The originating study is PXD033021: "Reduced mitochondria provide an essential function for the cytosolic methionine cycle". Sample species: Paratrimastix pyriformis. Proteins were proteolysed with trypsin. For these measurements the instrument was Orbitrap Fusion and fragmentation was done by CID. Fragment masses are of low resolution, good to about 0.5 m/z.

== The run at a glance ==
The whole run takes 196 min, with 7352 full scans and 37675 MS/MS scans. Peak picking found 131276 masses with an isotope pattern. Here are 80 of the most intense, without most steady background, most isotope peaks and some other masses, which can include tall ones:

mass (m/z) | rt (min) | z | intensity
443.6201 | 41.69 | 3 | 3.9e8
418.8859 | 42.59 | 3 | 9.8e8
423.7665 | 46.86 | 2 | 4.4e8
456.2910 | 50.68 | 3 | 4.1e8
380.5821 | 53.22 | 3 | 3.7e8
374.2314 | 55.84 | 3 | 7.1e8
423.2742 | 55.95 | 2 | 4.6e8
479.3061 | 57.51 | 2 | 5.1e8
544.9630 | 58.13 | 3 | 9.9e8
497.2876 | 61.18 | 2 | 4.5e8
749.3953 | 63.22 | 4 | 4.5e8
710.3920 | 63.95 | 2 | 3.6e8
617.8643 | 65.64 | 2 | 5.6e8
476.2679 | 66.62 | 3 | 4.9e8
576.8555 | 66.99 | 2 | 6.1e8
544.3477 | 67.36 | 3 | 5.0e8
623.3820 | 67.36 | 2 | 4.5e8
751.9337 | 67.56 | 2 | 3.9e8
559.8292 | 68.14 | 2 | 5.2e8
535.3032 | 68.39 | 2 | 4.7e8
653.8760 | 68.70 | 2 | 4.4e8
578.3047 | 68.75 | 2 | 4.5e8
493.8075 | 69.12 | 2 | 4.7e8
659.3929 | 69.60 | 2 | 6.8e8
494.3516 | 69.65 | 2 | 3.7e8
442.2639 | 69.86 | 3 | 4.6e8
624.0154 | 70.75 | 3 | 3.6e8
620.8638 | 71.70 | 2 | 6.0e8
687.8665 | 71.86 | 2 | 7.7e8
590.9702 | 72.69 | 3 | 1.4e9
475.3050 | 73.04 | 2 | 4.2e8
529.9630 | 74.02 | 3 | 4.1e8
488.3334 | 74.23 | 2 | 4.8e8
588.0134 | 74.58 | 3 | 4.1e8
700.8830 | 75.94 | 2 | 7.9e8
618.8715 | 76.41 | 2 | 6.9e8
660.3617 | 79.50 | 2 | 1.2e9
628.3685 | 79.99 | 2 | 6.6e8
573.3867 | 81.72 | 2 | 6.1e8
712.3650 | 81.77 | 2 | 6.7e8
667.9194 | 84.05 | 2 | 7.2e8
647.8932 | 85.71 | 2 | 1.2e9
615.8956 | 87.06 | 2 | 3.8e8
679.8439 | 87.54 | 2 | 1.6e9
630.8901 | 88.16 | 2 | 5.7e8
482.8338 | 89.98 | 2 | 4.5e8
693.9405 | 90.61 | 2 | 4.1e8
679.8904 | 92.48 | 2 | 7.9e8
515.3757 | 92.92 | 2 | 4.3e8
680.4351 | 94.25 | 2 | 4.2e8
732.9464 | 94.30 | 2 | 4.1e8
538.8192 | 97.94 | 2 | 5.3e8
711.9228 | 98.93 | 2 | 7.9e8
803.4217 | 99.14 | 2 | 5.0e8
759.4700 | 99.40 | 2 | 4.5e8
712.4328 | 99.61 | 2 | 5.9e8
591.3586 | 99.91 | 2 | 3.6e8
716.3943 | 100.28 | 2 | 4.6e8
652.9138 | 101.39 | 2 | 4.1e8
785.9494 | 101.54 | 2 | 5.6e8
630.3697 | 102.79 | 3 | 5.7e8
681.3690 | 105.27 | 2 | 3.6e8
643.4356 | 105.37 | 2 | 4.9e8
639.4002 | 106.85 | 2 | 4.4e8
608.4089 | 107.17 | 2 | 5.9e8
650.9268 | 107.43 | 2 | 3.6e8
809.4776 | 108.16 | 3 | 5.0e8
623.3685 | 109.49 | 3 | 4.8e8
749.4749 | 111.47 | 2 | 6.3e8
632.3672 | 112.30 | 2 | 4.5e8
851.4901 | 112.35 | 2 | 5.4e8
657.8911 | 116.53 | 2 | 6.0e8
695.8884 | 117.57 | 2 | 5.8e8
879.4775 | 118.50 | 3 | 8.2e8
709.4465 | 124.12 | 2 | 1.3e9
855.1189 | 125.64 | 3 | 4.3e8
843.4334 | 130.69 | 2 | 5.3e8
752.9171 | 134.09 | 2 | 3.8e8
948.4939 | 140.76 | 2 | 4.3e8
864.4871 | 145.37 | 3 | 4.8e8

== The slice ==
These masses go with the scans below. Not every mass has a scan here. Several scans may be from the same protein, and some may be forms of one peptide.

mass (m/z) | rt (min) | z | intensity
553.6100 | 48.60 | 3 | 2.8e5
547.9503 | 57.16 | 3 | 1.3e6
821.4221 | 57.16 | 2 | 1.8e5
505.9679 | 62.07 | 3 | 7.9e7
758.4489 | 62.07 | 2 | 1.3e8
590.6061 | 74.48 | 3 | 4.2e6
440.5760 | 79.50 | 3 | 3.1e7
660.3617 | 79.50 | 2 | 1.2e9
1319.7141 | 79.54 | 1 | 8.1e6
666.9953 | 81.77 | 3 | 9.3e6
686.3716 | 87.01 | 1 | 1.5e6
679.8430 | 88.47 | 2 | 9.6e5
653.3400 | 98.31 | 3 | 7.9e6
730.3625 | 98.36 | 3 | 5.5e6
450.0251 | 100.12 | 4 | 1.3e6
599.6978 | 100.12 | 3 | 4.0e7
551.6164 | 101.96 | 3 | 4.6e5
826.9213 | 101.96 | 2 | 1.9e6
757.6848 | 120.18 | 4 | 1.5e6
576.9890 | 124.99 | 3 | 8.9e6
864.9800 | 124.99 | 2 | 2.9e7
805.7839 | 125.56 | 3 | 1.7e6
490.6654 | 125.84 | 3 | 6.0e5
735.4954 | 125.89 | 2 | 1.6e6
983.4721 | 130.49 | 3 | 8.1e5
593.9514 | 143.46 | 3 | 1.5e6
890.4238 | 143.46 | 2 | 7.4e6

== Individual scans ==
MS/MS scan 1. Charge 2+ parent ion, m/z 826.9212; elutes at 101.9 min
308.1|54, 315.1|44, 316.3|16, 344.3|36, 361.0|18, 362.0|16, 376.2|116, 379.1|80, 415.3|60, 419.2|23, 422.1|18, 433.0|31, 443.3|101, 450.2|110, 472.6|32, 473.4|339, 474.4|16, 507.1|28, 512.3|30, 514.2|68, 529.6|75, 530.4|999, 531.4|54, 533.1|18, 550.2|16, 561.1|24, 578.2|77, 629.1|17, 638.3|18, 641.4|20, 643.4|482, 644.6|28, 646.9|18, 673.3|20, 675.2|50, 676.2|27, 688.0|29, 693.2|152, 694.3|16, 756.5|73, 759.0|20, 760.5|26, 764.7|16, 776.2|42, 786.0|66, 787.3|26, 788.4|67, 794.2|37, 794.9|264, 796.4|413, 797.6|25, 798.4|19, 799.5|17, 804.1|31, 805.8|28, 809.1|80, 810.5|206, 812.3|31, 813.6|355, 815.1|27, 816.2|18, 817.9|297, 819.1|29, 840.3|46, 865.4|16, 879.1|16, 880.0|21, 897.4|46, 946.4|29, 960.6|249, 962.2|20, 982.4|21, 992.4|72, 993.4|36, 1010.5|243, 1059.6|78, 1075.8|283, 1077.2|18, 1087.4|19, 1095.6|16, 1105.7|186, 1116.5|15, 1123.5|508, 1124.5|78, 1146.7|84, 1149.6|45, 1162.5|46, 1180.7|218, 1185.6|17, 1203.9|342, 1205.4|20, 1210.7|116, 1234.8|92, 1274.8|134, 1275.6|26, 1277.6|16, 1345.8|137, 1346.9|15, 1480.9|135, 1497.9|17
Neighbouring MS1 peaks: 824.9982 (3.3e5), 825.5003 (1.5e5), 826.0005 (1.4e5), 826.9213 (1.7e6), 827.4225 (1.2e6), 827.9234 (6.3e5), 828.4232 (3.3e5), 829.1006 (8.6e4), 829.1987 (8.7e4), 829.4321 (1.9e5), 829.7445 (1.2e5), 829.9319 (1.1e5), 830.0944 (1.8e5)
Sequences that fit:
1. C[Carbamidomethyl]M[Oxidation]AAGADFGLLGPK[TMT6plex] - very strong, 99%
Assignments: 530.4 -> y3; 1123.5 -> b11; 643.4 -> y4; 813.6 -> y6; 1203.9 -> y10; 473.4 -> y2; 817.9 -> parent-H2O^2+; 1075.8 -> y8; 960.6 -> y7; 1010.5 -> b10; 1180.7 -> b12; 693.2 -> b7; 1345.8 -> y12; 1274.8 -> y11; 376.2 -> y1; 450.2 -> b4; 1146.7 -> y9; 379.1 -> b3; 1124.5 -> b11 isotope; 578.2 -> b6; 756.5 -> y5; 992.4 -> b10-H2O; 531.4 -> y3 isotope; 308.1 -> b2; 675.2 -> b7-H2O; 897.4 -> b9; 1162.5 -> b12-H2O; 840.3 -> b8; 993.4 -> b10-H2O isotope; 812.3 -> a8; 512.3 -> y3-H2O; 507.1 -> b5; 676.2 -> b7-H2O isotope; 1275.6 -> y11 isotope; 982.4 -> a10; 1277.6 -> b13; 694.3 -> b7 isotope; 474.4 -> y2 isotope; 1346.9 -> y12 isotope

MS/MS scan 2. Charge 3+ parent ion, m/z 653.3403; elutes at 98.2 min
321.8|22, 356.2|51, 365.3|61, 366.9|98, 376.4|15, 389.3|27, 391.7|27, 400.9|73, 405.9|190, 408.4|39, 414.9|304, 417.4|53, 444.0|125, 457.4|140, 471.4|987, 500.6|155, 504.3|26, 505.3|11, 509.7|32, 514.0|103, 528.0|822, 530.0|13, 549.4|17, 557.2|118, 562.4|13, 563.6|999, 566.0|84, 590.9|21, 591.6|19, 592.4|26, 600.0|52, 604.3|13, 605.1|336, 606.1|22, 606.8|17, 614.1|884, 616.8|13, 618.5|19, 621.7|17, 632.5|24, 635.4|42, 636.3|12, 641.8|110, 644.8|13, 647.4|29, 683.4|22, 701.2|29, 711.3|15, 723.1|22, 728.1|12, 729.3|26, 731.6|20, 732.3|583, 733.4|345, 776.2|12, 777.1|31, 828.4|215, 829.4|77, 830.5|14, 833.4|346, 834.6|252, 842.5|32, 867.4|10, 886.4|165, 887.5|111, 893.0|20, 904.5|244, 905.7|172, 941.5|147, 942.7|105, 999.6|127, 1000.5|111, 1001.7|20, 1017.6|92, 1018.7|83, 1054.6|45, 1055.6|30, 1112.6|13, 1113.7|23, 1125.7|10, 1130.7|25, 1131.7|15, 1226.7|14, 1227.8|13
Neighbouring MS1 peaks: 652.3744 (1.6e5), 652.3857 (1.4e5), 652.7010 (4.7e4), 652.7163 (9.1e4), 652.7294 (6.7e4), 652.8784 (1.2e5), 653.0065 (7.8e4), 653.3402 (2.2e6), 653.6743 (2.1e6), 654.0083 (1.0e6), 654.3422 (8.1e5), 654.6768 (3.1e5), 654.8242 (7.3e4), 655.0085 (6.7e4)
Sequences that fit:
1. [TMT6plex]-HC[Carbamidomethyl]DSVIIATPMDLTR - very strong, 99%
Assignments: 563.6 -> b8^2+; 471.4 -> b6^2+; 614.1 -> b9^2+; 528.0 -> b7^2+; 732.3 -> y6; 833.4 -> y7; 733.4 -> y6 isotope; 605.1 -> b9-H2O^2+; 414.9 -> b5^2+; 904.5 -> y8; 828.4 -> b5; 886.4 -> y8-H2O; 941.5 -> b6; 999.6 -> y9-H2O; 444.0 -> y8-H2O^2+; 887.5 -> y8-H2O isotope; 942.7 -> b6 isotope; 366.9 -> y6^2+; 1017.6 -> y9; 566.0 -> y10^2+; 829.4 -> b5 isotope; 365.3 -> b4^2+; 417.4 -> y7^2+; 1054.6 -> b7; 635.4 -> y5; 1055.6 -> b7 isotope; 389.3 -> y3; 504.3 -> y4; 729.3 -> b4; 1130.7 -> y10; 321.8 -> b3^2+; 1131.7 -> y10 isotope; 636.3 -> y5 isotope; 505.3 -> y4 isotope

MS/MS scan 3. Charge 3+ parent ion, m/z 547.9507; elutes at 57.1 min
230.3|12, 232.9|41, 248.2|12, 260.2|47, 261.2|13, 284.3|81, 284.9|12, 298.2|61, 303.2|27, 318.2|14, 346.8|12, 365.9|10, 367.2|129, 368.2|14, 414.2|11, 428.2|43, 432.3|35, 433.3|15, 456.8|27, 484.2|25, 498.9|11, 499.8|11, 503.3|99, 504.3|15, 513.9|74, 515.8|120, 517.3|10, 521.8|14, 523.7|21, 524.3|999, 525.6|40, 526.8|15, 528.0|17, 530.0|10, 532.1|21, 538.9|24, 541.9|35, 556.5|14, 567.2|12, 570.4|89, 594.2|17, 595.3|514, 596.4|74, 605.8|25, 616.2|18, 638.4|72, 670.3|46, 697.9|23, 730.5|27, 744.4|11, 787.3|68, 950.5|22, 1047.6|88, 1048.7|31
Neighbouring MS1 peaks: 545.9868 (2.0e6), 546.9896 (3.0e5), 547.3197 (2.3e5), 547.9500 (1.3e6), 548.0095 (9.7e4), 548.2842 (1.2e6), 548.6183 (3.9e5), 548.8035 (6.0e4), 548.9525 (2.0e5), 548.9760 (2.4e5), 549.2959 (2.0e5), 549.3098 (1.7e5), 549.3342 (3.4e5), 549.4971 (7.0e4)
Sequences that fit:
1. [TMT6plex]-HPMPYGNLAEQR - very strong, 99%
Assignments: 524.3 -> y9^2+; 595.3 -> b3; 367.2 -> b1; 503.3 -> y4; 570.4 -> b8^2+; 1047.6 -> y9; 513.9 -> b7^2+; 596.4 -> b3 isotope; 638.4 -> y11^2+; 787.3 -> y7; 298.2 -> b3^2+; 670.3 -> b10^2+; 428.2 -> b5^2+; 232.9 -> b2^2+; 432.3 -> y3; 1048.7 -> y9 isotope; 456.8 -> b6^2+; 730.5 -> y6; 303.2 -> y2; 605.8 -> b9^2+; 950.5 -> y8; 504.3 -> y4 isotope; 368.2 -> b1 isotope

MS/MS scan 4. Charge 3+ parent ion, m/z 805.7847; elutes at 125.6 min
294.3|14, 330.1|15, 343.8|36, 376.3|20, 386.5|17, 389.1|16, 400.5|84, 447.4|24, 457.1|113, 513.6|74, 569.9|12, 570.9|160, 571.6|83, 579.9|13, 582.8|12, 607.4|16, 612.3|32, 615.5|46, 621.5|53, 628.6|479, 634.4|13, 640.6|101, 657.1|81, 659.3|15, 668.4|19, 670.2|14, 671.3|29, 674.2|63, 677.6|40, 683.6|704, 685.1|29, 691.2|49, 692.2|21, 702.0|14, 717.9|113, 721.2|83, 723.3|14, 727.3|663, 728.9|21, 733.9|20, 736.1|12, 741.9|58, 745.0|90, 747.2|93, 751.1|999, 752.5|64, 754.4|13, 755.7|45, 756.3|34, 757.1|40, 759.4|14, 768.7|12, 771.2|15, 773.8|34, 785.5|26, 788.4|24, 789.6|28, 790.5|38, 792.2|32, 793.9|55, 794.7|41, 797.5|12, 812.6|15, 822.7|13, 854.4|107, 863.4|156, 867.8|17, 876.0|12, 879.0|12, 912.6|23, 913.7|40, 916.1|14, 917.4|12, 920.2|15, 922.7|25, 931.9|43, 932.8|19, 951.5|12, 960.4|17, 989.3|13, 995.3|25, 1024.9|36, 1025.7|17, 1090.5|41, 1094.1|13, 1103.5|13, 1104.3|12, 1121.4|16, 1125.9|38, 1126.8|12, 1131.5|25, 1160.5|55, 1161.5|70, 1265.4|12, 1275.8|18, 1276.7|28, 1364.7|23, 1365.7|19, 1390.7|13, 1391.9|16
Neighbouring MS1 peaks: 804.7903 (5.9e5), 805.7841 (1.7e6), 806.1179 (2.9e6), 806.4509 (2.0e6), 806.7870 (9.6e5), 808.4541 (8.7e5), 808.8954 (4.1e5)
Sequences that fit:
1. [TMT6plex]-K[TMT6plex]VLLIDDGPTLTHGEMAF - very strong, 99%
Assignments: 751.1 -> b17^3+; 683.6 -> b15^3+; 727.3 -> b16^3+; 628.6 -> b7^2+; 570.9 -> b6^2+; 863.4 -> b12^2+; 457.1 -> b4^2+; 854.4 -> b12-H2O^2+ or b12-NH3^2+; 640.6 -> b14^3+; 747.2 -> b10-H2O^2+; 400.5 -> b3^2+; 721.2 -> b16-H2O^3+; 657.1 -> b8^2+; 513.6 -> b5^2+; 752.5 -> y14^2+; 1160.5 -> y11; 691.2 -> y6; 1125.9 -> b17^2+; 1024.9 -> b15^2+; 343.8 -> b2^2+; 792.2 -> y7; 912.6 -> b4; 692.2 -> y6 isotope

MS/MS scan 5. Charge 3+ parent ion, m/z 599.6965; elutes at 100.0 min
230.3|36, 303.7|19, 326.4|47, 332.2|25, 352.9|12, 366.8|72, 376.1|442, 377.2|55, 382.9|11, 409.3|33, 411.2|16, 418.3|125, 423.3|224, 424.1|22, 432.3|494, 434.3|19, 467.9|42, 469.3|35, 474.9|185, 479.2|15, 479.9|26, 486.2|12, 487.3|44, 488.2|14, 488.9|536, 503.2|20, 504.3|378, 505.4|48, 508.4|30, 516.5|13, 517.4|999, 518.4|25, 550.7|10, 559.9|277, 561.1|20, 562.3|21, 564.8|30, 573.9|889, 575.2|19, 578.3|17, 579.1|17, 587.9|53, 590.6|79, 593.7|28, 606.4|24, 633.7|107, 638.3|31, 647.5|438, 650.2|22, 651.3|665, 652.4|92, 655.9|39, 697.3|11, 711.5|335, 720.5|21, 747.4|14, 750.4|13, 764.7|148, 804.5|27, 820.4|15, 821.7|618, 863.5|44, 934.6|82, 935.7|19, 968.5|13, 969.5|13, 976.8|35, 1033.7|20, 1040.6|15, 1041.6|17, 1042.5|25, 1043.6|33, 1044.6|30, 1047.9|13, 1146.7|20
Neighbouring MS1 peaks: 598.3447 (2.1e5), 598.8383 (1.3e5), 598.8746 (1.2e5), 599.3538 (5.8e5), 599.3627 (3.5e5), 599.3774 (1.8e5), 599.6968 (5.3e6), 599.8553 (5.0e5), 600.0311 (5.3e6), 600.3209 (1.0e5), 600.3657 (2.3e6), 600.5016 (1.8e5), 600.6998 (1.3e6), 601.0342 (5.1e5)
Sequences that fit:
1. [TMT6plex]-PAAHGSLIGIFQK[TMT6plex] - very strong, 99%
Assignments: 517.4 -> b9^2+; 573.9 -> b10^2+; 651.3 -> y3; 821.7 -> y5; 488.9 -> b8^2+; 432.3 -> b7^2+; 376.1 -> b6^2+ or y1; 647.5 -> b11^2+; 504.3 -> y2; 711.5 -> b12^2+; 423.3 -> b7-H2O^2+; 764.7 -> y4; 652.4 -> y3 isotope; 934.6 -> y6; 366.8 -> b6-H2O^2+; 505.4 -> y2 isotope; 326.4 -> y3^2+; 487.3 -> y2-NH3; 863.5 -> b7; 467.9 -> y6^2+; 469.3 -> b3; 508.4 -> b9-H2O^2+; 804.5 -> y5-NH3; 479.9 -> b8-H2O^2+; 332.2 -> b5^2+; 606.4 -> b4; 935.7 -> y6 isotope; 488.2 -> y2-NH3 isotope

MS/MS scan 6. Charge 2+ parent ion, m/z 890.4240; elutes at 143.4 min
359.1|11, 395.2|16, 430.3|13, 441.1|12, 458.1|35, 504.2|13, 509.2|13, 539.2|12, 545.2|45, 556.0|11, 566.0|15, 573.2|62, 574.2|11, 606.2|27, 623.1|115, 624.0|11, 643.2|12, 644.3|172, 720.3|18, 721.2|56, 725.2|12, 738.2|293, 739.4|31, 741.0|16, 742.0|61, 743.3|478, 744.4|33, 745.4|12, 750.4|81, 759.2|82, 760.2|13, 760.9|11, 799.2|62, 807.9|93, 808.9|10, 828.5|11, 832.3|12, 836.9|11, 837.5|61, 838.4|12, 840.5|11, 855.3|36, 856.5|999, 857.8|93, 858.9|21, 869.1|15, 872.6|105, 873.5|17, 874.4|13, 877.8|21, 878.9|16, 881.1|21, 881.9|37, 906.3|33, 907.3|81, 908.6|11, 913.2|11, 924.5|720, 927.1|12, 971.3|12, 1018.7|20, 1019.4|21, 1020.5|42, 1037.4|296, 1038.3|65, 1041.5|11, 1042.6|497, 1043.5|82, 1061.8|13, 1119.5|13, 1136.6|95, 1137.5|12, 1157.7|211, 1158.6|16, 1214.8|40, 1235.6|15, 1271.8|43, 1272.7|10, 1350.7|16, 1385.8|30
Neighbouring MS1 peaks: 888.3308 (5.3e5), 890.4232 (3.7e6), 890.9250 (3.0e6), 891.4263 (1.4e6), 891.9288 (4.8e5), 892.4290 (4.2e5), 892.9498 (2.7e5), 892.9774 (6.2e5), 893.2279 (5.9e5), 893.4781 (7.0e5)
Sequences that fit:
1. [TMT6plex]-EADVVIWDGGNNDF - very strong, 99%
Assignments: 856.5 -> b6; 924.5 -> y8; 1042.6 -> b7; 743.3 -> b5; 1037.4 -> y9; 738.2 -> y7; 1157.7 -> b8; 644.3 -> b4; 623.1 -> y6; 1136.6 -> y10; 1043.5 -> b7 isotope; 907.3 -> y8-NH3; 1038.3 -> y9 isotope; 721.2 -> y7-NH3; 545.2 -> b3; 1271.8 -> b10; 1020.5 -> y9-NH3; 1214.8 -> b9; 906.3 -> y8-H2O; 744.4 -> b5 isotope; 1385.8 -> b11; 606.2 -> y6-NH3; 1019.4 -> y9-H2O; 1158.6 -> b8 isotope; 1137.5 -> y10 isotope; 624.0 -> y6 isotope; 1272.7 -> b10 isotope

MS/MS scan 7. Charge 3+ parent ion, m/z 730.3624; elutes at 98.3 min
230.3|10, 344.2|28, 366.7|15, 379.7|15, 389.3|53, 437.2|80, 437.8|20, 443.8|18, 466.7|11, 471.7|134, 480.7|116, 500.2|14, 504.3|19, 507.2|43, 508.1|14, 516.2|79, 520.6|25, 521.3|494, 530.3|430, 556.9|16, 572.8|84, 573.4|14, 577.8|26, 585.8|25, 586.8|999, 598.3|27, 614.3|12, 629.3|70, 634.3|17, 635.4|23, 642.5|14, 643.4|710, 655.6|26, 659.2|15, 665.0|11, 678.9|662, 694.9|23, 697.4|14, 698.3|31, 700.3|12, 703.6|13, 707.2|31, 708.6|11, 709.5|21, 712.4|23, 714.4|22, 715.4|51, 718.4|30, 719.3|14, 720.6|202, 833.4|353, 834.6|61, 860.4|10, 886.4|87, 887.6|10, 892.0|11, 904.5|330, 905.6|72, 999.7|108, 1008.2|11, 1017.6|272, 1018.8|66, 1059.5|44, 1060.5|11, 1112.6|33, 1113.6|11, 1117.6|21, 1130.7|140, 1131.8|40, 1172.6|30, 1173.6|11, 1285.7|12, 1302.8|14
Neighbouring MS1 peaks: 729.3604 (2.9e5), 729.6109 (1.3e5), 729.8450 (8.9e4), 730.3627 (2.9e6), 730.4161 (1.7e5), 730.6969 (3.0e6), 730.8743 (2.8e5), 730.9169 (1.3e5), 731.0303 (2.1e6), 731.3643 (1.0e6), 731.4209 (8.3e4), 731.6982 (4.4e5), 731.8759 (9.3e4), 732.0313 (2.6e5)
Relative to scan 2, this peptide measures about 231.07 Da heavier. Recurring here: scan 2's y3, y5, y7, y8, y9 and y10. Shifted by that mass, divided by the ion's charge: scan 2's b3^2+ to 437.2 (b5^2+ here), b4^2+ to 480.7 (b6^2+ here), b5 to 1059.5 (b7 here), b5^2+ to 530.3 (b7^2+ here), b6 to 1172.6 (b8 here).
Sequences that fit:
1. [TMT6plex]-AC[Carbamidomethyl]HC[Carbamidomethyl]DSVIIATPMDLTR - very strong, 99%
Assignments: 586.8 -> b8^2+; 643.4 -> b9^2+; 678.9 -> b10^2+; 530.3 -> b7^2+; 833.4 -> y7; 904.5 -> y8; 1017.6 -> y9; 720.6 -> b11-H2O^2+; 1130.7 -> y10; 471.7 -> b6-H2O^2+; 480.7 -> b6^2+; 886.4 -> y8-H2O; 437.2 -> b5^2+; 905.6 -> y8 isotope; 1018.8 -> y9 isotope; 834.6 -> y7 isotope; 389.3 -> y3; 715.4 -> y6-NH3; 1059.5 -> b7; 1131.8 -> y10 isotope; 1112.6 -> y10-H2O; 1172.6 -> b8; 598.3 -> b3; 577.8 -> b8-H2O^2+; 635.4 -> y5; 714.4 -> y6-H2O; 1173.6 -> b8 isotope; 1060.5 -> b7 isotope; 1113.6 -> y10-H2O isotope; 887.6 -> y8-H2O isotope

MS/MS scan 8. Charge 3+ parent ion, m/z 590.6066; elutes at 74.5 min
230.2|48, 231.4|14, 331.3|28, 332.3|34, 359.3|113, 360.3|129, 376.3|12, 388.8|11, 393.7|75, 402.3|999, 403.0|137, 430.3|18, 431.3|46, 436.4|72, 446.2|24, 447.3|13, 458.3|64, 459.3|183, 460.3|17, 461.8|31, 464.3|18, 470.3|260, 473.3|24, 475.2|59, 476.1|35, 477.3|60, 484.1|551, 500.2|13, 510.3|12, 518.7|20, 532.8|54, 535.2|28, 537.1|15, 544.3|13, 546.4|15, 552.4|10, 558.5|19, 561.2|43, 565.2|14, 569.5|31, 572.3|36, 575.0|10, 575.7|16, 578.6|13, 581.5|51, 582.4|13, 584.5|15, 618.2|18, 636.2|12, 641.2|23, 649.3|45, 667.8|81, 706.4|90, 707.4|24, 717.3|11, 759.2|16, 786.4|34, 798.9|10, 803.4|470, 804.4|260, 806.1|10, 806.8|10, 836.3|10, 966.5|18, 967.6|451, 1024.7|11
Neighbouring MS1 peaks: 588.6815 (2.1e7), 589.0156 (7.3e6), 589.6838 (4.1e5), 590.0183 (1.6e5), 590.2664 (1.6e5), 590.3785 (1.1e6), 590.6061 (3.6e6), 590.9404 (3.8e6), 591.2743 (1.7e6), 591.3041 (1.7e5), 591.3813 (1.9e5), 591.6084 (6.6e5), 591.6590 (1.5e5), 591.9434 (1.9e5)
Sequences that fit:
1. SGHEVMYYPGNVNFR - very strong, 99%
Assignments: 402.3 -> y7^2+; 484.1 -> y8^2+ or b8^2+; 803.4 -> y7; 967.6 -> b8; 403.0 -> b7^2+; 706.4 -> y6; 667.8 -> b12^2+; 436.4 -> y3; 532.8 -> b9^2+; 649.3 -> y5; 561.2 -> b10^2+; 535.2 -> y4; 707.4 -> y6 isotope; 641.2 -> b6

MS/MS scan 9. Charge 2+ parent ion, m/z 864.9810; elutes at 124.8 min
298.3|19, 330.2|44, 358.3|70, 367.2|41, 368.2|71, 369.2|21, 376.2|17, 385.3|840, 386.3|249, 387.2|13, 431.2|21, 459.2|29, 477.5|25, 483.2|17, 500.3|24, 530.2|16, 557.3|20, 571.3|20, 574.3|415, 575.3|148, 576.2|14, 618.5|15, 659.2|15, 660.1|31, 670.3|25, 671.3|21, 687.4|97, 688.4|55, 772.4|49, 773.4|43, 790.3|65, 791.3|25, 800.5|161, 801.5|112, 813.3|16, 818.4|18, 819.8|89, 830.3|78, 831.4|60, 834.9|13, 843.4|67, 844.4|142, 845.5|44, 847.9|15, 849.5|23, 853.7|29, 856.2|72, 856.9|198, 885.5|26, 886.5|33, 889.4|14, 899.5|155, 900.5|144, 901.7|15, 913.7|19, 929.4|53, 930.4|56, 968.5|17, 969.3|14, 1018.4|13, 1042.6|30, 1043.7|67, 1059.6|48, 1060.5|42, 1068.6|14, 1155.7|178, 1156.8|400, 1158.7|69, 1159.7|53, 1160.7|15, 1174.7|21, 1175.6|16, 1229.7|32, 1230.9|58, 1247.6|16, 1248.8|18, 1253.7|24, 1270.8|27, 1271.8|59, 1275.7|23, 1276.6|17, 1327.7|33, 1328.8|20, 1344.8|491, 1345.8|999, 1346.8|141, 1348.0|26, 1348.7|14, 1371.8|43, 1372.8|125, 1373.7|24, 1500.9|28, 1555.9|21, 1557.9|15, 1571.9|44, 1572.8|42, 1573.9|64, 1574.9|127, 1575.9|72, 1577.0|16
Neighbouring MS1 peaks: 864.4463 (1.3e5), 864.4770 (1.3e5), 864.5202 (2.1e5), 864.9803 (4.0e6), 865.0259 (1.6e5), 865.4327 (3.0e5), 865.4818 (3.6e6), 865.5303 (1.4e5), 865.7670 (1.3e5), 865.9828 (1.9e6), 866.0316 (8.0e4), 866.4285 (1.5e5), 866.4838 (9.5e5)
Sequences that fit:
1. [TMT6plex]-QTDLLVC[Carbamidomethyl]VADPLR - very strong, 99%
Assignments: 385.3 -> y3; 1344.8 -> b10; 574.3 -> b3; 386.3 -> y3 isotope; 856.9 -> parent-NH3^2+; 1155.7 -> y10; 800.5 -> b5; 899.5 -> b6; 575.3 -> b3 isotope; 687.4 -> b4; 830.3 -> y7; 856.2 -> parent-H2O^2+; 368.2 -> y3-NH3; 358.3 -> b1; 1158.7 -> b8; 688.4 -> b4 isotope; 929.4 -> y8; 1159.7 -> b8 isotope; 772.4 -> a5; 1059.6 -> b7; 330.2 -> a1; 1371.8 -> y12; 367.2 -> y3-H2O; 1327.7 -> b10-NH3; 1229.7 -> b9; 459.2 -> b2; 1270.8 -> y11; 1253.7 -> y11-NH3; 500.3 -> y4; 431.2 -> a2; 369.2 -> y3-NH3 isotope; 1328.8 -> b10-NH3 isotope

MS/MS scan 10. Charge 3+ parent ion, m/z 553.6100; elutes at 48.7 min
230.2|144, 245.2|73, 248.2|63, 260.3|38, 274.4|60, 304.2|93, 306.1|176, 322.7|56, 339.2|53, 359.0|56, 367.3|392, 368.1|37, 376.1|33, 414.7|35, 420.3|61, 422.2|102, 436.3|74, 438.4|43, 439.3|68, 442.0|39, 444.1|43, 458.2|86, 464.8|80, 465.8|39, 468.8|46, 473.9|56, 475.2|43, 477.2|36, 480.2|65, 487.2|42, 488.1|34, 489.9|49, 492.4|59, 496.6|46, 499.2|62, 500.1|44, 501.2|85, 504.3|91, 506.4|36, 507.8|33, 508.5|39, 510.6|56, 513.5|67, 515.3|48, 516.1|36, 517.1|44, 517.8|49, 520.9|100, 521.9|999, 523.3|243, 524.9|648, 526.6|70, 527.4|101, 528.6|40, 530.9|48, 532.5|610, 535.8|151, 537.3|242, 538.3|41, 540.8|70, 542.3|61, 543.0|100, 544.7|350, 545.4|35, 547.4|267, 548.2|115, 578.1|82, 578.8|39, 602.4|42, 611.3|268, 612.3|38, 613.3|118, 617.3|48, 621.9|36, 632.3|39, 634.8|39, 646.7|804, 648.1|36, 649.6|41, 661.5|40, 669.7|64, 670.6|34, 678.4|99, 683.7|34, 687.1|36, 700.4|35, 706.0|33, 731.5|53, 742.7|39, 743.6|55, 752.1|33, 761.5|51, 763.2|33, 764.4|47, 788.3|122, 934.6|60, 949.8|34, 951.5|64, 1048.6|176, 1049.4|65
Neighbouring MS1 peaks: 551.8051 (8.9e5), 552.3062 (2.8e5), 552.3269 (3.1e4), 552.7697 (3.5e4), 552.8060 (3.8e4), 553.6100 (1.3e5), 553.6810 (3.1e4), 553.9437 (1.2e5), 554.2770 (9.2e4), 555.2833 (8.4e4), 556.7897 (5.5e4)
Compared with scan 3, the neutral mass is about 16.98 Da heavier. Recurring here: scan 3's b1. Moved by the same mass, divided by the ion's charge: that scan's b10^2+ to 678.4, y11^2+ to 646.7.
Sequences that fit:
1. [TMT6plex]-HPM[Oxidation]PYGNLAEQ[Deamidated]R - very strong, 99%
Assignments: 521.9 -> b7^2+; 646.7 -> y11^2+; 524.9 -> y9^2+; 367.3 -> b1; 611.3 -> b3; 1048.6 -> y9; 306.1 -> b3^2+; 678.4 -> b10^2+; 304.2 -> y2; 504.3 -> y4; 1049.4 -> y9 isotope; 951.5 -> y8; 731.5 -> y6; 339.2 -> a1; 617.3 -> y5; 612.3 -> b3 isotope; 368.1 -> b1 isotope

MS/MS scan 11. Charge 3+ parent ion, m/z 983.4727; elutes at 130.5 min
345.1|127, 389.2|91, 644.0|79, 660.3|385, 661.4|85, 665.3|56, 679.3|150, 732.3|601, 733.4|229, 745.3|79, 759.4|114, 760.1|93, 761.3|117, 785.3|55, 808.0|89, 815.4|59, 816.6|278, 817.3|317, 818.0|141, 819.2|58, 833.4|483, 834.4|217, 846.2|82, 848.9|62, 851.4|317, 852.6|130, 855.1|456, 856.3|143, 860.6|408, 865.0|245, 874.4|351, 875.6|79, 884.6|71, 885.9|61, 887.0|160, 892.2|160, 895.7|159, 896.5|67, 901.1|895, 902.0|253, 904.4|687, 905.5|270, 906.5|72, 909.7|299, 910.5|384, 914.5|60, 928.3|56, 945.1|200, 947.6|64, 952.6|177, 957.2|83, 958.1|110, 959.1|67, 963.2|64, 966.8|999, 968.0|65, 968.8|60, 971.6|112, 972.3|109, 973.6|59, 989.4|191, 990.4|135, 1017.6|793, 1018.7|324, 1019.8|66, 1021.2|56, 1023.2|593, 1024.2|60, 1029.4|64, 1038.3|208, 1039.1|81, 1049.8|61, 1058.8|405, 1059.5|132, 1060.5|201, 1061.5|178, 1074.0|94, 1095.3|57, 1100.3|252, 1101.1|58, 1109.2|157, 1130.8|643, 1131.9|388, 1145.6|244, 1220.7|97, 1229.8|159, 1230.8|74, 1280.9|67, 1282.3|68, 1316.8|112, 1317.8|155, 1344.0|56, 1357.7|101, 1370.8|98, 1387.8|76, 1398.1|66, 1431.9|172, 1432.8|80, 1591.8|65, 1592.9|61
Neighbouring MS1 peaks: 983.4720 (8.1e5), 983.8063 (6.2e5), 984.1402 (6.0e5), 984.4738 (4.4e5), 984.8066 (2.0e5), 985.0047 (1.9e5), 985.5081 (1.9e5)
Compared with scan 7, this peptide measures about 759.33 Da heavier. Shared peaks include scan 7's y3, y7, y8, y9 and y10. Shifted by that mass, divided by the ion's charge: scan 7's b3 to 1357.7 (b10 here), b5^2+ to 817.3 (b12^2+ here), b6^2+ to 860.6 (b13^2+ here), b7^2+ to 909.7 (b14^2+ here), b8^2+ to 966.8 (b15^2+ here).
Sequences that fit:
1. [TMT6plex]-DLSDTIN[Deamidated]AC[Carbamidomethyl]HC[Carbamidomethyl]DSVIIATPMDLTR - very strong, 98%
Assignments: 966.8 -> b15^2+; 901.1 -> b14-H2O^2+; 1017.6 -> y9; 904.4 -> y8; 1130.8 -> y10; 732.3 -> y6; 1023.2 -> b16^2+; 833.4 -> y7; 860.6 -> b13^2+; 1058.8 -> b17^2+; 1131.9 -> y10 isotope; 660.3 -> b4; 874.4 -> b6; 1018.7 -> y9 isotope; 817.3 -> b12^2+; 851.4 -> b13-H2O^2+; 909.7 -> b14^2+; 905.5 -> y8 isotope; 865.0 -> y15^2+; 834.4 -> y7 isotope; 1038.3 -> y18^2+; 1060.5 -> b8; 945.1 -> y16^2+; 989.4 -> b7; 1229.8 -> y11; 1109.2 -> b18^2+; 679.3 -> b10^2+; 990.4 -> b7 isotope; 345.1 -> b1; 761.3 -> b5; 759.4 -> b11^2+; 971.6 -> y17-H2O^2+ or b7-H2O; 1316.8 -> y12; 1357.7 -> b10; 389.2 -> y3; 808.0 -> b12-H2O^2+; 661.4 -> b4 isotope; 1387.8 -> b23^2+; 1230.8 -> y11 isotope; 1591.8 -> y14; 1592.9 -> y14 isotope; 815.4 -> y7-H2O

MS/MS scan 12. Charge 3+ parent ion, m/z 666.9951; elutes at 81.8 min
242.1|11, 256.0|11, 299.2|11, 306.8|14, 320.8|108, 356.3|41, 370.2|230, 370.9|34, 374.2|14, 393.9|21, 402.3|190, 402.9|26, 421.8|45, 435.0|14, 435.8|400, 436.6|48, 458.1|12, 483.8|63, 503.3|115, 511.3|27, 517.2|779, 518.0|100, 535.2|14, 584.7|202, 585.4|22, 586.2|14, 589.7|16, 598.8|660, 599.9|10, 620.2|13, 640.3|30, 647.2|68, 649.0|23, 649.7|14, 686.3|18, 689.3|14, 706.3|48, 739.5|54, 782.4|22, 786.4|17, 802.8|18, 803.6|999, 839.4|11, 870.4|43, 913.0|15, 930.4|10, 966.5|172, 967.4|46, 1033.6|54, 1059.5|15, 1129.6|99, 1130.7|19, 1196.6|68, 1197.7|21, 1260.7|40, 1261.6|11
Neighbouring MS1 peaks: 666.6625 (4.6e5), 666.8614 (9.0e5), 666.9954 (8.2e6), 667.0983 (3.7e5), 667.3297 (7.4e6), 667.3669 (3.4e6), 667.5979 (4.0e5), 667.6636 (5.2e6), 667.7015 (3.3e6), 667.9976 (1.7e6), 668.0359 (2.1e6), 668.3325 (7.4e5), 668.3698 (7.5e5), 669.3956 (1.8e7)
Against scan 8, the neutral mass is about 229.17 Da heavier. The peaks in common include that scan's y6, y7 and y7^2+. Moved by the same mass, divided by the ion's charge: that scan's b6 to 870.4, b7^2+ to 517.2, b8 to 1196.6, b9^2+ to 647.2, b12^2+ to 782.4.
Sequences that fit:
1. [TMT6plex]-SGHEVMYYPGNVNFR - very strong, 99%
Assignments: 803.6 -> y7; 517.2 -> b7^2+; 598.8 -> b8^2+; 435.8 -> b6^2+; 370.2 -> b5^2+; 402.3 -> y7^2+; 966.5 -> y8; 320.8 -> b4^2+; 1129.6 -> y9; 1196.6 -> b8; 647.2 -> b9^2+; 483.8 -> y8^2+; 739.5 -> b5; 1033.6 -> b7; 706.3 -> y6; 967.4 -> y8 isotope; 870.4 -> b6; 356.3 -> b2-H2O; 1260.7 -> y10; 640.3 -> b4; 511.3 -> b3; 782.4 -> b12^2+; 1197.7 -> b8 isotope; 1130.7 -> y9 isotope; 1261.6 -> y10 isotope

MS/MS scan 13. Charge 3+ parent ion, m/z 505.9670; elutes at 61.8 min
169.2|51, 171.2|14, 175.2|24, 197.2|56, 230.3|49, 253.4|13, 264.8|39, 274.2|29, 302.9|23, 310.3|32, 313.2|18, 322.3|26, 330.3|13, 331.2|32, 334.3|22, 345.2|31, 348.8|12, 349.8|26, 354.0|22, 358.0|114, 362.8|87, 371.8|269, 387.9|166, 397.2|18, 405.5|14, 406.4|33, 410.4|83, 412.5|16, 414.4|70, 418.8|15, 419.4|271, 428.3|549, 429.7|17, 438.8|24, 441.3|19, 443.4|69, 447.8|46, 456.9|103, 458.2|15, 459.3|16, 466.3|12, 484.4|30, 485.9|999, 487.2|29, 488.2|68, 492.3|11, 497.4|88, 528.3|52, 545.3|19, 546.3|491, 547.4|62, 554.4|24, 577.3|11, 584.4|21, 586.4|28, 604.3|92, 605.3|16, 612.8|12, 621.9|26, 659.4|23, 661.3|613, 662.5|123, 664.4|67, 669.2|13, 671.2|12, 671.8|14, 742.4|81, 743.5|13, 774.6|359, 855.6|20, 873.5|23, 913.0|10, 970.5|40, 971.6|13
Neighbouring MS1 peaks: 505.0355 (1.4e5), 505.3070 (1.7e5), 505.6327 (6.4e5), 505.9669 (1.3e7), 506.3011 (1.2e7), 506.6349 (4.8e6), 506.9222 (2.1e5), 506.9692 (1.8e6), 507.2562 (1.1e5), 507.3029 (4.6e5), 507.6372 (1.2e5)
Sequences that fit:
1. STK[TMT6plex]PVIGVC[Carbamidomethyl]AVR - very strong, 99%
Assignments: 485.9 -> y9^2+; 661.3 -> y6; 428.3 -> b6^2+; 546.3 -> b3; 774.6 -> y7; 419.4 -> b6-H2O^2+; 371.8 -> b5^2+; 387.9 -> y7^2+; 662.5 -> y6 isotope; 456.9 -> b7^2+; 604.3 -> y5; 497.4 -> b8-H2O^2+; 362.8 -> b5-H2O^2+; 742.4 -> b5; 488.2 -> y4-NH3; 664.4 -> y10^2+; 547.4 -> b3 isotope; 528.3 -> b3-H2O; 970.5 -> y9; 331.2 -> y6^2+; 345.2 -> y3; 274.2 -> y2; 487.2 -> y4-H2O; 621.9 -> b10^2+; 175.2 -> y1; 873.5 -> y8; 855.6 -> b6; 605.3 -> y5 isotope; 971.6 -> y9 isotope; 743.5 -> b5 isotope

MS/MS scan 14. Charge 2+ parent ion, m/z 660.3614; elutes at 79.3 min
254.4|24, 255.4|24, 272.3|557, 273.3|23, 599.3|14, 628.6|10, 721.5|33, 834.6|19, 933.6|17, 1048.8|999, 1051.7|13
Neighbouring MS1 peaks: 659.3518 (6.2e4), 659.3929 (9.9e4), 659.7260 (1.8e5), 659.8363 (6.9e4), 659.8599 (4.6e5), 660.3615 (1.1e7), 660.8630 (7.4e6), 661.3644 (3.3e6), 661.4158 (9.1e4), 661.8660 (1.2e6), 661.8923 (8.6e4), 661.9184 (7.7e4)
Sequences that fit:
1. [TMT6plex]-YGAAEIVDPR - strong, 85%
Assignments: 1048.8 -> b8; 272.3 -> y2; 721.5 -> b5; 255.4 -> y2-NH3; 254.4 -> y2-H2O; 834.6 -> b6; 933.6 -> b7

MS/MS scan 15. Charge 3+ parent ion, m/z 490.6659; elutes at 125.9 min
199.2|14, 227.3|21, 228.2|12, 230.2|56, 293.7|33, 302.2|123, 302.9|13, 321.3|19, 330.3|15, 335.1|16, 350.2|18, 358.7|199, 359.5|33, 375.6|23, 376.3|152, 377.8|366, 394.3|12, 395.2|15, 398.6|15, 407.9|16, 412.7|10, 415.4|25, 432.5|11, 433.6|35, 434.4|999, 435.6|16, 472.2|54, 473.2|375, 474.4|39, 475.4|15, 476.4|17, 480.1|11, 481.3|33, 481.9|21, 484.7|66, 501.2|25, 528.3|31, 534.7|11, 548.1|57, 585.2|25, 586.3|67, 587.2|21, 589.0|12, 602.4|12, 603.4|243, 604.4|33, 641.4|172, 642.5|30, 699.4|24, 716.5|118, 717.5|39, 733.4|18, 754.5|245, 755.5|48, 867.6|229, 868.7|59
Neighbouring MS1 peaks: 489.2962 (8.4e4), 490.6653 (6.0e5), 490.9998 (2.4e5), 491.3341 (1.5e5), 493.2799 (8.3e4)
Sequences that fit:
1. [TMT6plex]-IANIILINK[TMT6plex] - very strong, 99%
Assignments: 434.4 -> b6^2+; 473.2 -> y2-NH3; 377.8 -> b5^2+; 754.5 -> b5; 603.4 -> y3; 867.6 -> b6; 358.7 -> y4^2+; 641.4 -> b4; 376.3 -> y1; 302.2 -> y3^2+; 716.5 -> y4; 868.7 -> b6 isotope; 548.1 -> b8^2+; 755.5 -> b5 isotope; 474.4 -> y2-NH3 isotope; 717.5 -> y4 isotope; 604.4 -> y3 isotope; 528.3 -> b3; 642.5 -> b4 isotope; 415.4 -> y5^2+; 481.9 -> b7-H2O^2+

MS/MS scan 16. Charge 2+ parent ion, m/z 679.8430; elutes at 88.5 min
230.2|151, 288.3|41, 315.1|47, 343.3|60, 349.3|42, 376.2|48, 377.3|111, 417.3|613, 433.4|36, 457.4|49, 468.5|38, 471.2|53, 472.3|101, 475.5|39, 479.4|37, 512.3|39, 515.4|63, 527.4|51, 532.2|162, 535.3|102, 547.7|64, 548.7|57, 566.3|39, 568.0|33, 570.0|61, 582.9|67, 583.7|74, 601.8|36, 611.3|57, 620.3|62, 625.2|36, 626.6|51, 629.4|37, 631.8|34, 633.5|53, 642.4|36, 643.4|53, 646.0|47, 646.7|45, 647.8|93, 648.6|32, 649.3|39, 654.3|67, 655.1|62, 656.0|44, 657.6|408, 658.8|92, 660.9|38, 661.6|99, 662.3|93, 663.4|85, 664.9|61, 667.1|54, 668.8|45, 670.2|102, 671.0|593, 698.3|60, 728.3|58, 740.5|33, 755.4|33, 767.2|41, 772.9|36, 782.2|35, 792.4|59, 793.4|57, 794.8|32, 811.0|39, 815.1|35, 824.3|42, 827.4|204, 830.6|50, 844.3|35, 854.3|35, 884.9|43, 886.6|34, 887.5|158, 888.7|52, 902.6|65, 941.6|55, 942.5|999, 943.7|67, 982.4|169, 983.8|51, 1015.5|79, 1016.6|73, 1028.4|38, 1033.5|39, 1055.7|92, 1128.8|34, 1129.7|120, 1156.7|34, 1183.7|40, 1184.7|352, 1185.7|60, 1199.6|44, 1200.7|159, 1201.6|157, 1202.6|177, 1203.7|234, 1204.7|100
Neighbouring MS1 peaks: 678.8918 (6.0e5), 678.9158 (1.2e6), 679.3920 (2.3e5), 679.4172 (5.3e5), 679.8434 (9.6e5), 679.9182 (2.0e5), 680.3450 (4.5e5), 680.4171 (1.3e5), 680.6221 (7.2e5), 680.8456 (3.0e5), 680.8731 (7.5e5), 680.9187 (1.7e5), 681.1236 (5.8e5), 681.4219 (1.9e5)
Sequences that fit:
1. [TMT6plex]-FGTYEDLER - very strong, 99%
Assignments: 942.5 -> b6; 417.3 -> y3; 671.0 -> parent-H2O^2+; 1184.7 -> b8; 827.4 -> b5; 982.4 -> y8; 532.2 -> y4; 377.3 -> b1; 535.3 -> b3; 661.6 -> y5; 1055.7 -> b7; 1185.7 -> b8 isotope; 698.3 -> b4; 349.3 -> a1; 824.3 -> y6

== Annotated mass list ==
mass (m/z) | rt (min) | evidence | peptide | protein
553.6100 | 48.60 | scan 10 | [TMT6plex]-HPM[Oxidation]PYGNLAEQ[Deamidated]R | Cobalamin synthesis protein P47K (A0ABQ8UME8)
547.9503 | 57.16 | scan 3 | [TMT6plex]-HPMPYGNLAEQR | Cobalamin synthesis protein P47K (A0ABQ8UME8)
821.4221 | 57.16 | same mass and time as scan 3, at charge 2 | [TMT6plex]-HPMPYGNLAEQR | Cobalamin synthesis protein P47K (A0ABQ8UME8)
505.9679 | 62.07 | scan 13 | STK[TMT6plex]PVIGVC[Carbamidomethyl]AVR | Cobalamin synthesis protein P47K (A0ABQ8UME8)
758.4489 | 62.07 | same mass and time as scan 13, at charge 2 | STK[TMT6plex]PVIGVC[Carbamidomethyl]AVR | Cobalamin synthesis protein P47K (A0ABQ8UME8)
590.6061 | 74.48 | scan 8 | SGHEVMYYPGNVNFR | Cobalamin synthesis protein P47K (A0ABQ8UME8)
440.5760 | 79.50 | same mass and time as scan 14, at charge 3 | [TMT6plex]-YGAAEIVDPR | Cobalamin synthesis protein P47K (A0ABQ8UME8)
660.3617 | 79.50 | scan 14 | [TMT6plex]-YGAAEIVDPR | Cobalamin synthesis protein P47K (A0ABQ8UME8)
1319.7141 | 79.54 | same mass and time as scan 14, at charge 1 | [TMT6plex]-YGAAEIVDPR | Cobalamin synthesis protein P47K (A0ABQ8UME8)
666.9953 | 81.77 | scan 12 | [TMT6plex]-SGHEVMYYPGNVNFR | Cobalamin synthesis protein P47K (A0ABQ8UME8)
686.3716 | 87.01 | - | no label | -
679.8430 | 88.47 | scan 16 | [TMT6plex]-FGTYEDLER | Cobalamin synthesis protein P47K (A0ABQ8UME8)
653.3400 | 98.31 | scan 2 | [TMT6plex]-HC[Carbamidomethyl]DSVIIATPMDLTR | Cobalamin synthesis protein P47K (A0ABQ8UME8)
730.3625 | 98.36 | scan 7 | [TMT6plex]-AC[Carbamidomethyl]HC[Carbamidomethyl]DSVIIATPMDLTR | Cobalamin synthesis protein P47K (A0ABQ8UME8)
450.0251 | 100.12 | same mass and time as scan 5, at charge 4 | [TMT6plex]-PAAHGSLIGIFQK[TMT6plex] | Cobalamin synthesis protein P47K (A0ABQ8UME8)
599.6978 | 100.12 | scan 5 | [TMT6plex]-PAAHGSLIGIFQK[TMT6plex] | Cobalamin synthesis protein P47K (A0ABQ8UME8)
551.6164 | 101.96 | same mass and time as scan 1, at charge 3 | C[Carbamidomethyl]M[Oxidation]AAGADFGLLGPK[TMT6plex] | Cobalamin synthesis protein P47K (A0ABQ8UME8)
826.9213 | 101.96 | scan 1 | C[Carbamidomethyl]M[Oxidation]AAGADFGLLGPK[TMT6plex] | Cobalamin synthesis protein P47K (A0ABQ8UME8)
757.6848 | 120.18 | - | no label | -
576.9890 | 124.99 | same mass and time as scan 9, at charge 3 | [TMT6plex]-QTDLLVC[Carbamidomethyl]VADPLR | Cobalamin synthesis protein P47K (A0ABQ8UME8)
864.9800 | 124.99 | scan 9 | [TMT6plex]-QTDLLVC[Carbamidomethyl]VADPLR | Cobalamin synthesis protein P47K (A0ABQ8UME8)
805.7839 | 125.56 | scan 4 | [TMT6plex]-K[TMT6plex]VLLIDDGPTLTHGEMAF | Cobalamin synthesis protein P47K (A0ABQ8UME8)
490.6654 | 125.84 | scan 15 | [TMT6plex]-IANIILINK[TMT6plex] | Cobalamin synthesis protein P47K (A0ABQ8UME8)
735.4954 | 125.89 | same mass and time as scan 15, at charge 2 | [TMT6plex]-IANIILINK[TMT6plex] | Cobalamin synthesis protein P47K (A0ABQ8UME8)
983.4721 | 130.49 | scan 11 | [TMT6plex]-DLSDTIN[Deamidated]AC[Carbamidomethyl]HC[Carbamidomethyl]DSVIIATPMDLTR | Cobalamin synthesis protein P47K (A0ABQ8UME8)
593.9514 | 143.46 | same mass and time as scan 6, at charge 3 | [TMT6plex]-EADVVIWDGGNNDF | Cobalamin synthesis protein P47K (A0ABQ8UME8)
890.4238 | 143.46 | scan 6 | [TMT6plex]-EADVVIWDGGNNDF | Cobalamin synthesis protein P47K (A0ABQ8UME8)

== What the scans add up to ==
- Scans 1, 2, 3, 4, 5, 6, 7, 8, 9, 10, 11, 12, 13, 14, 15 and 16: 14 peptides of Cobalamin synthesis protein P47K (PAPYR_6463, A0ABQ8UME8). These scans cover residues 660-673, 679-690, 718-729, 733-741, 778-791, 795-831, 875-892, 902-924 and 944-967 of its 1007 residues.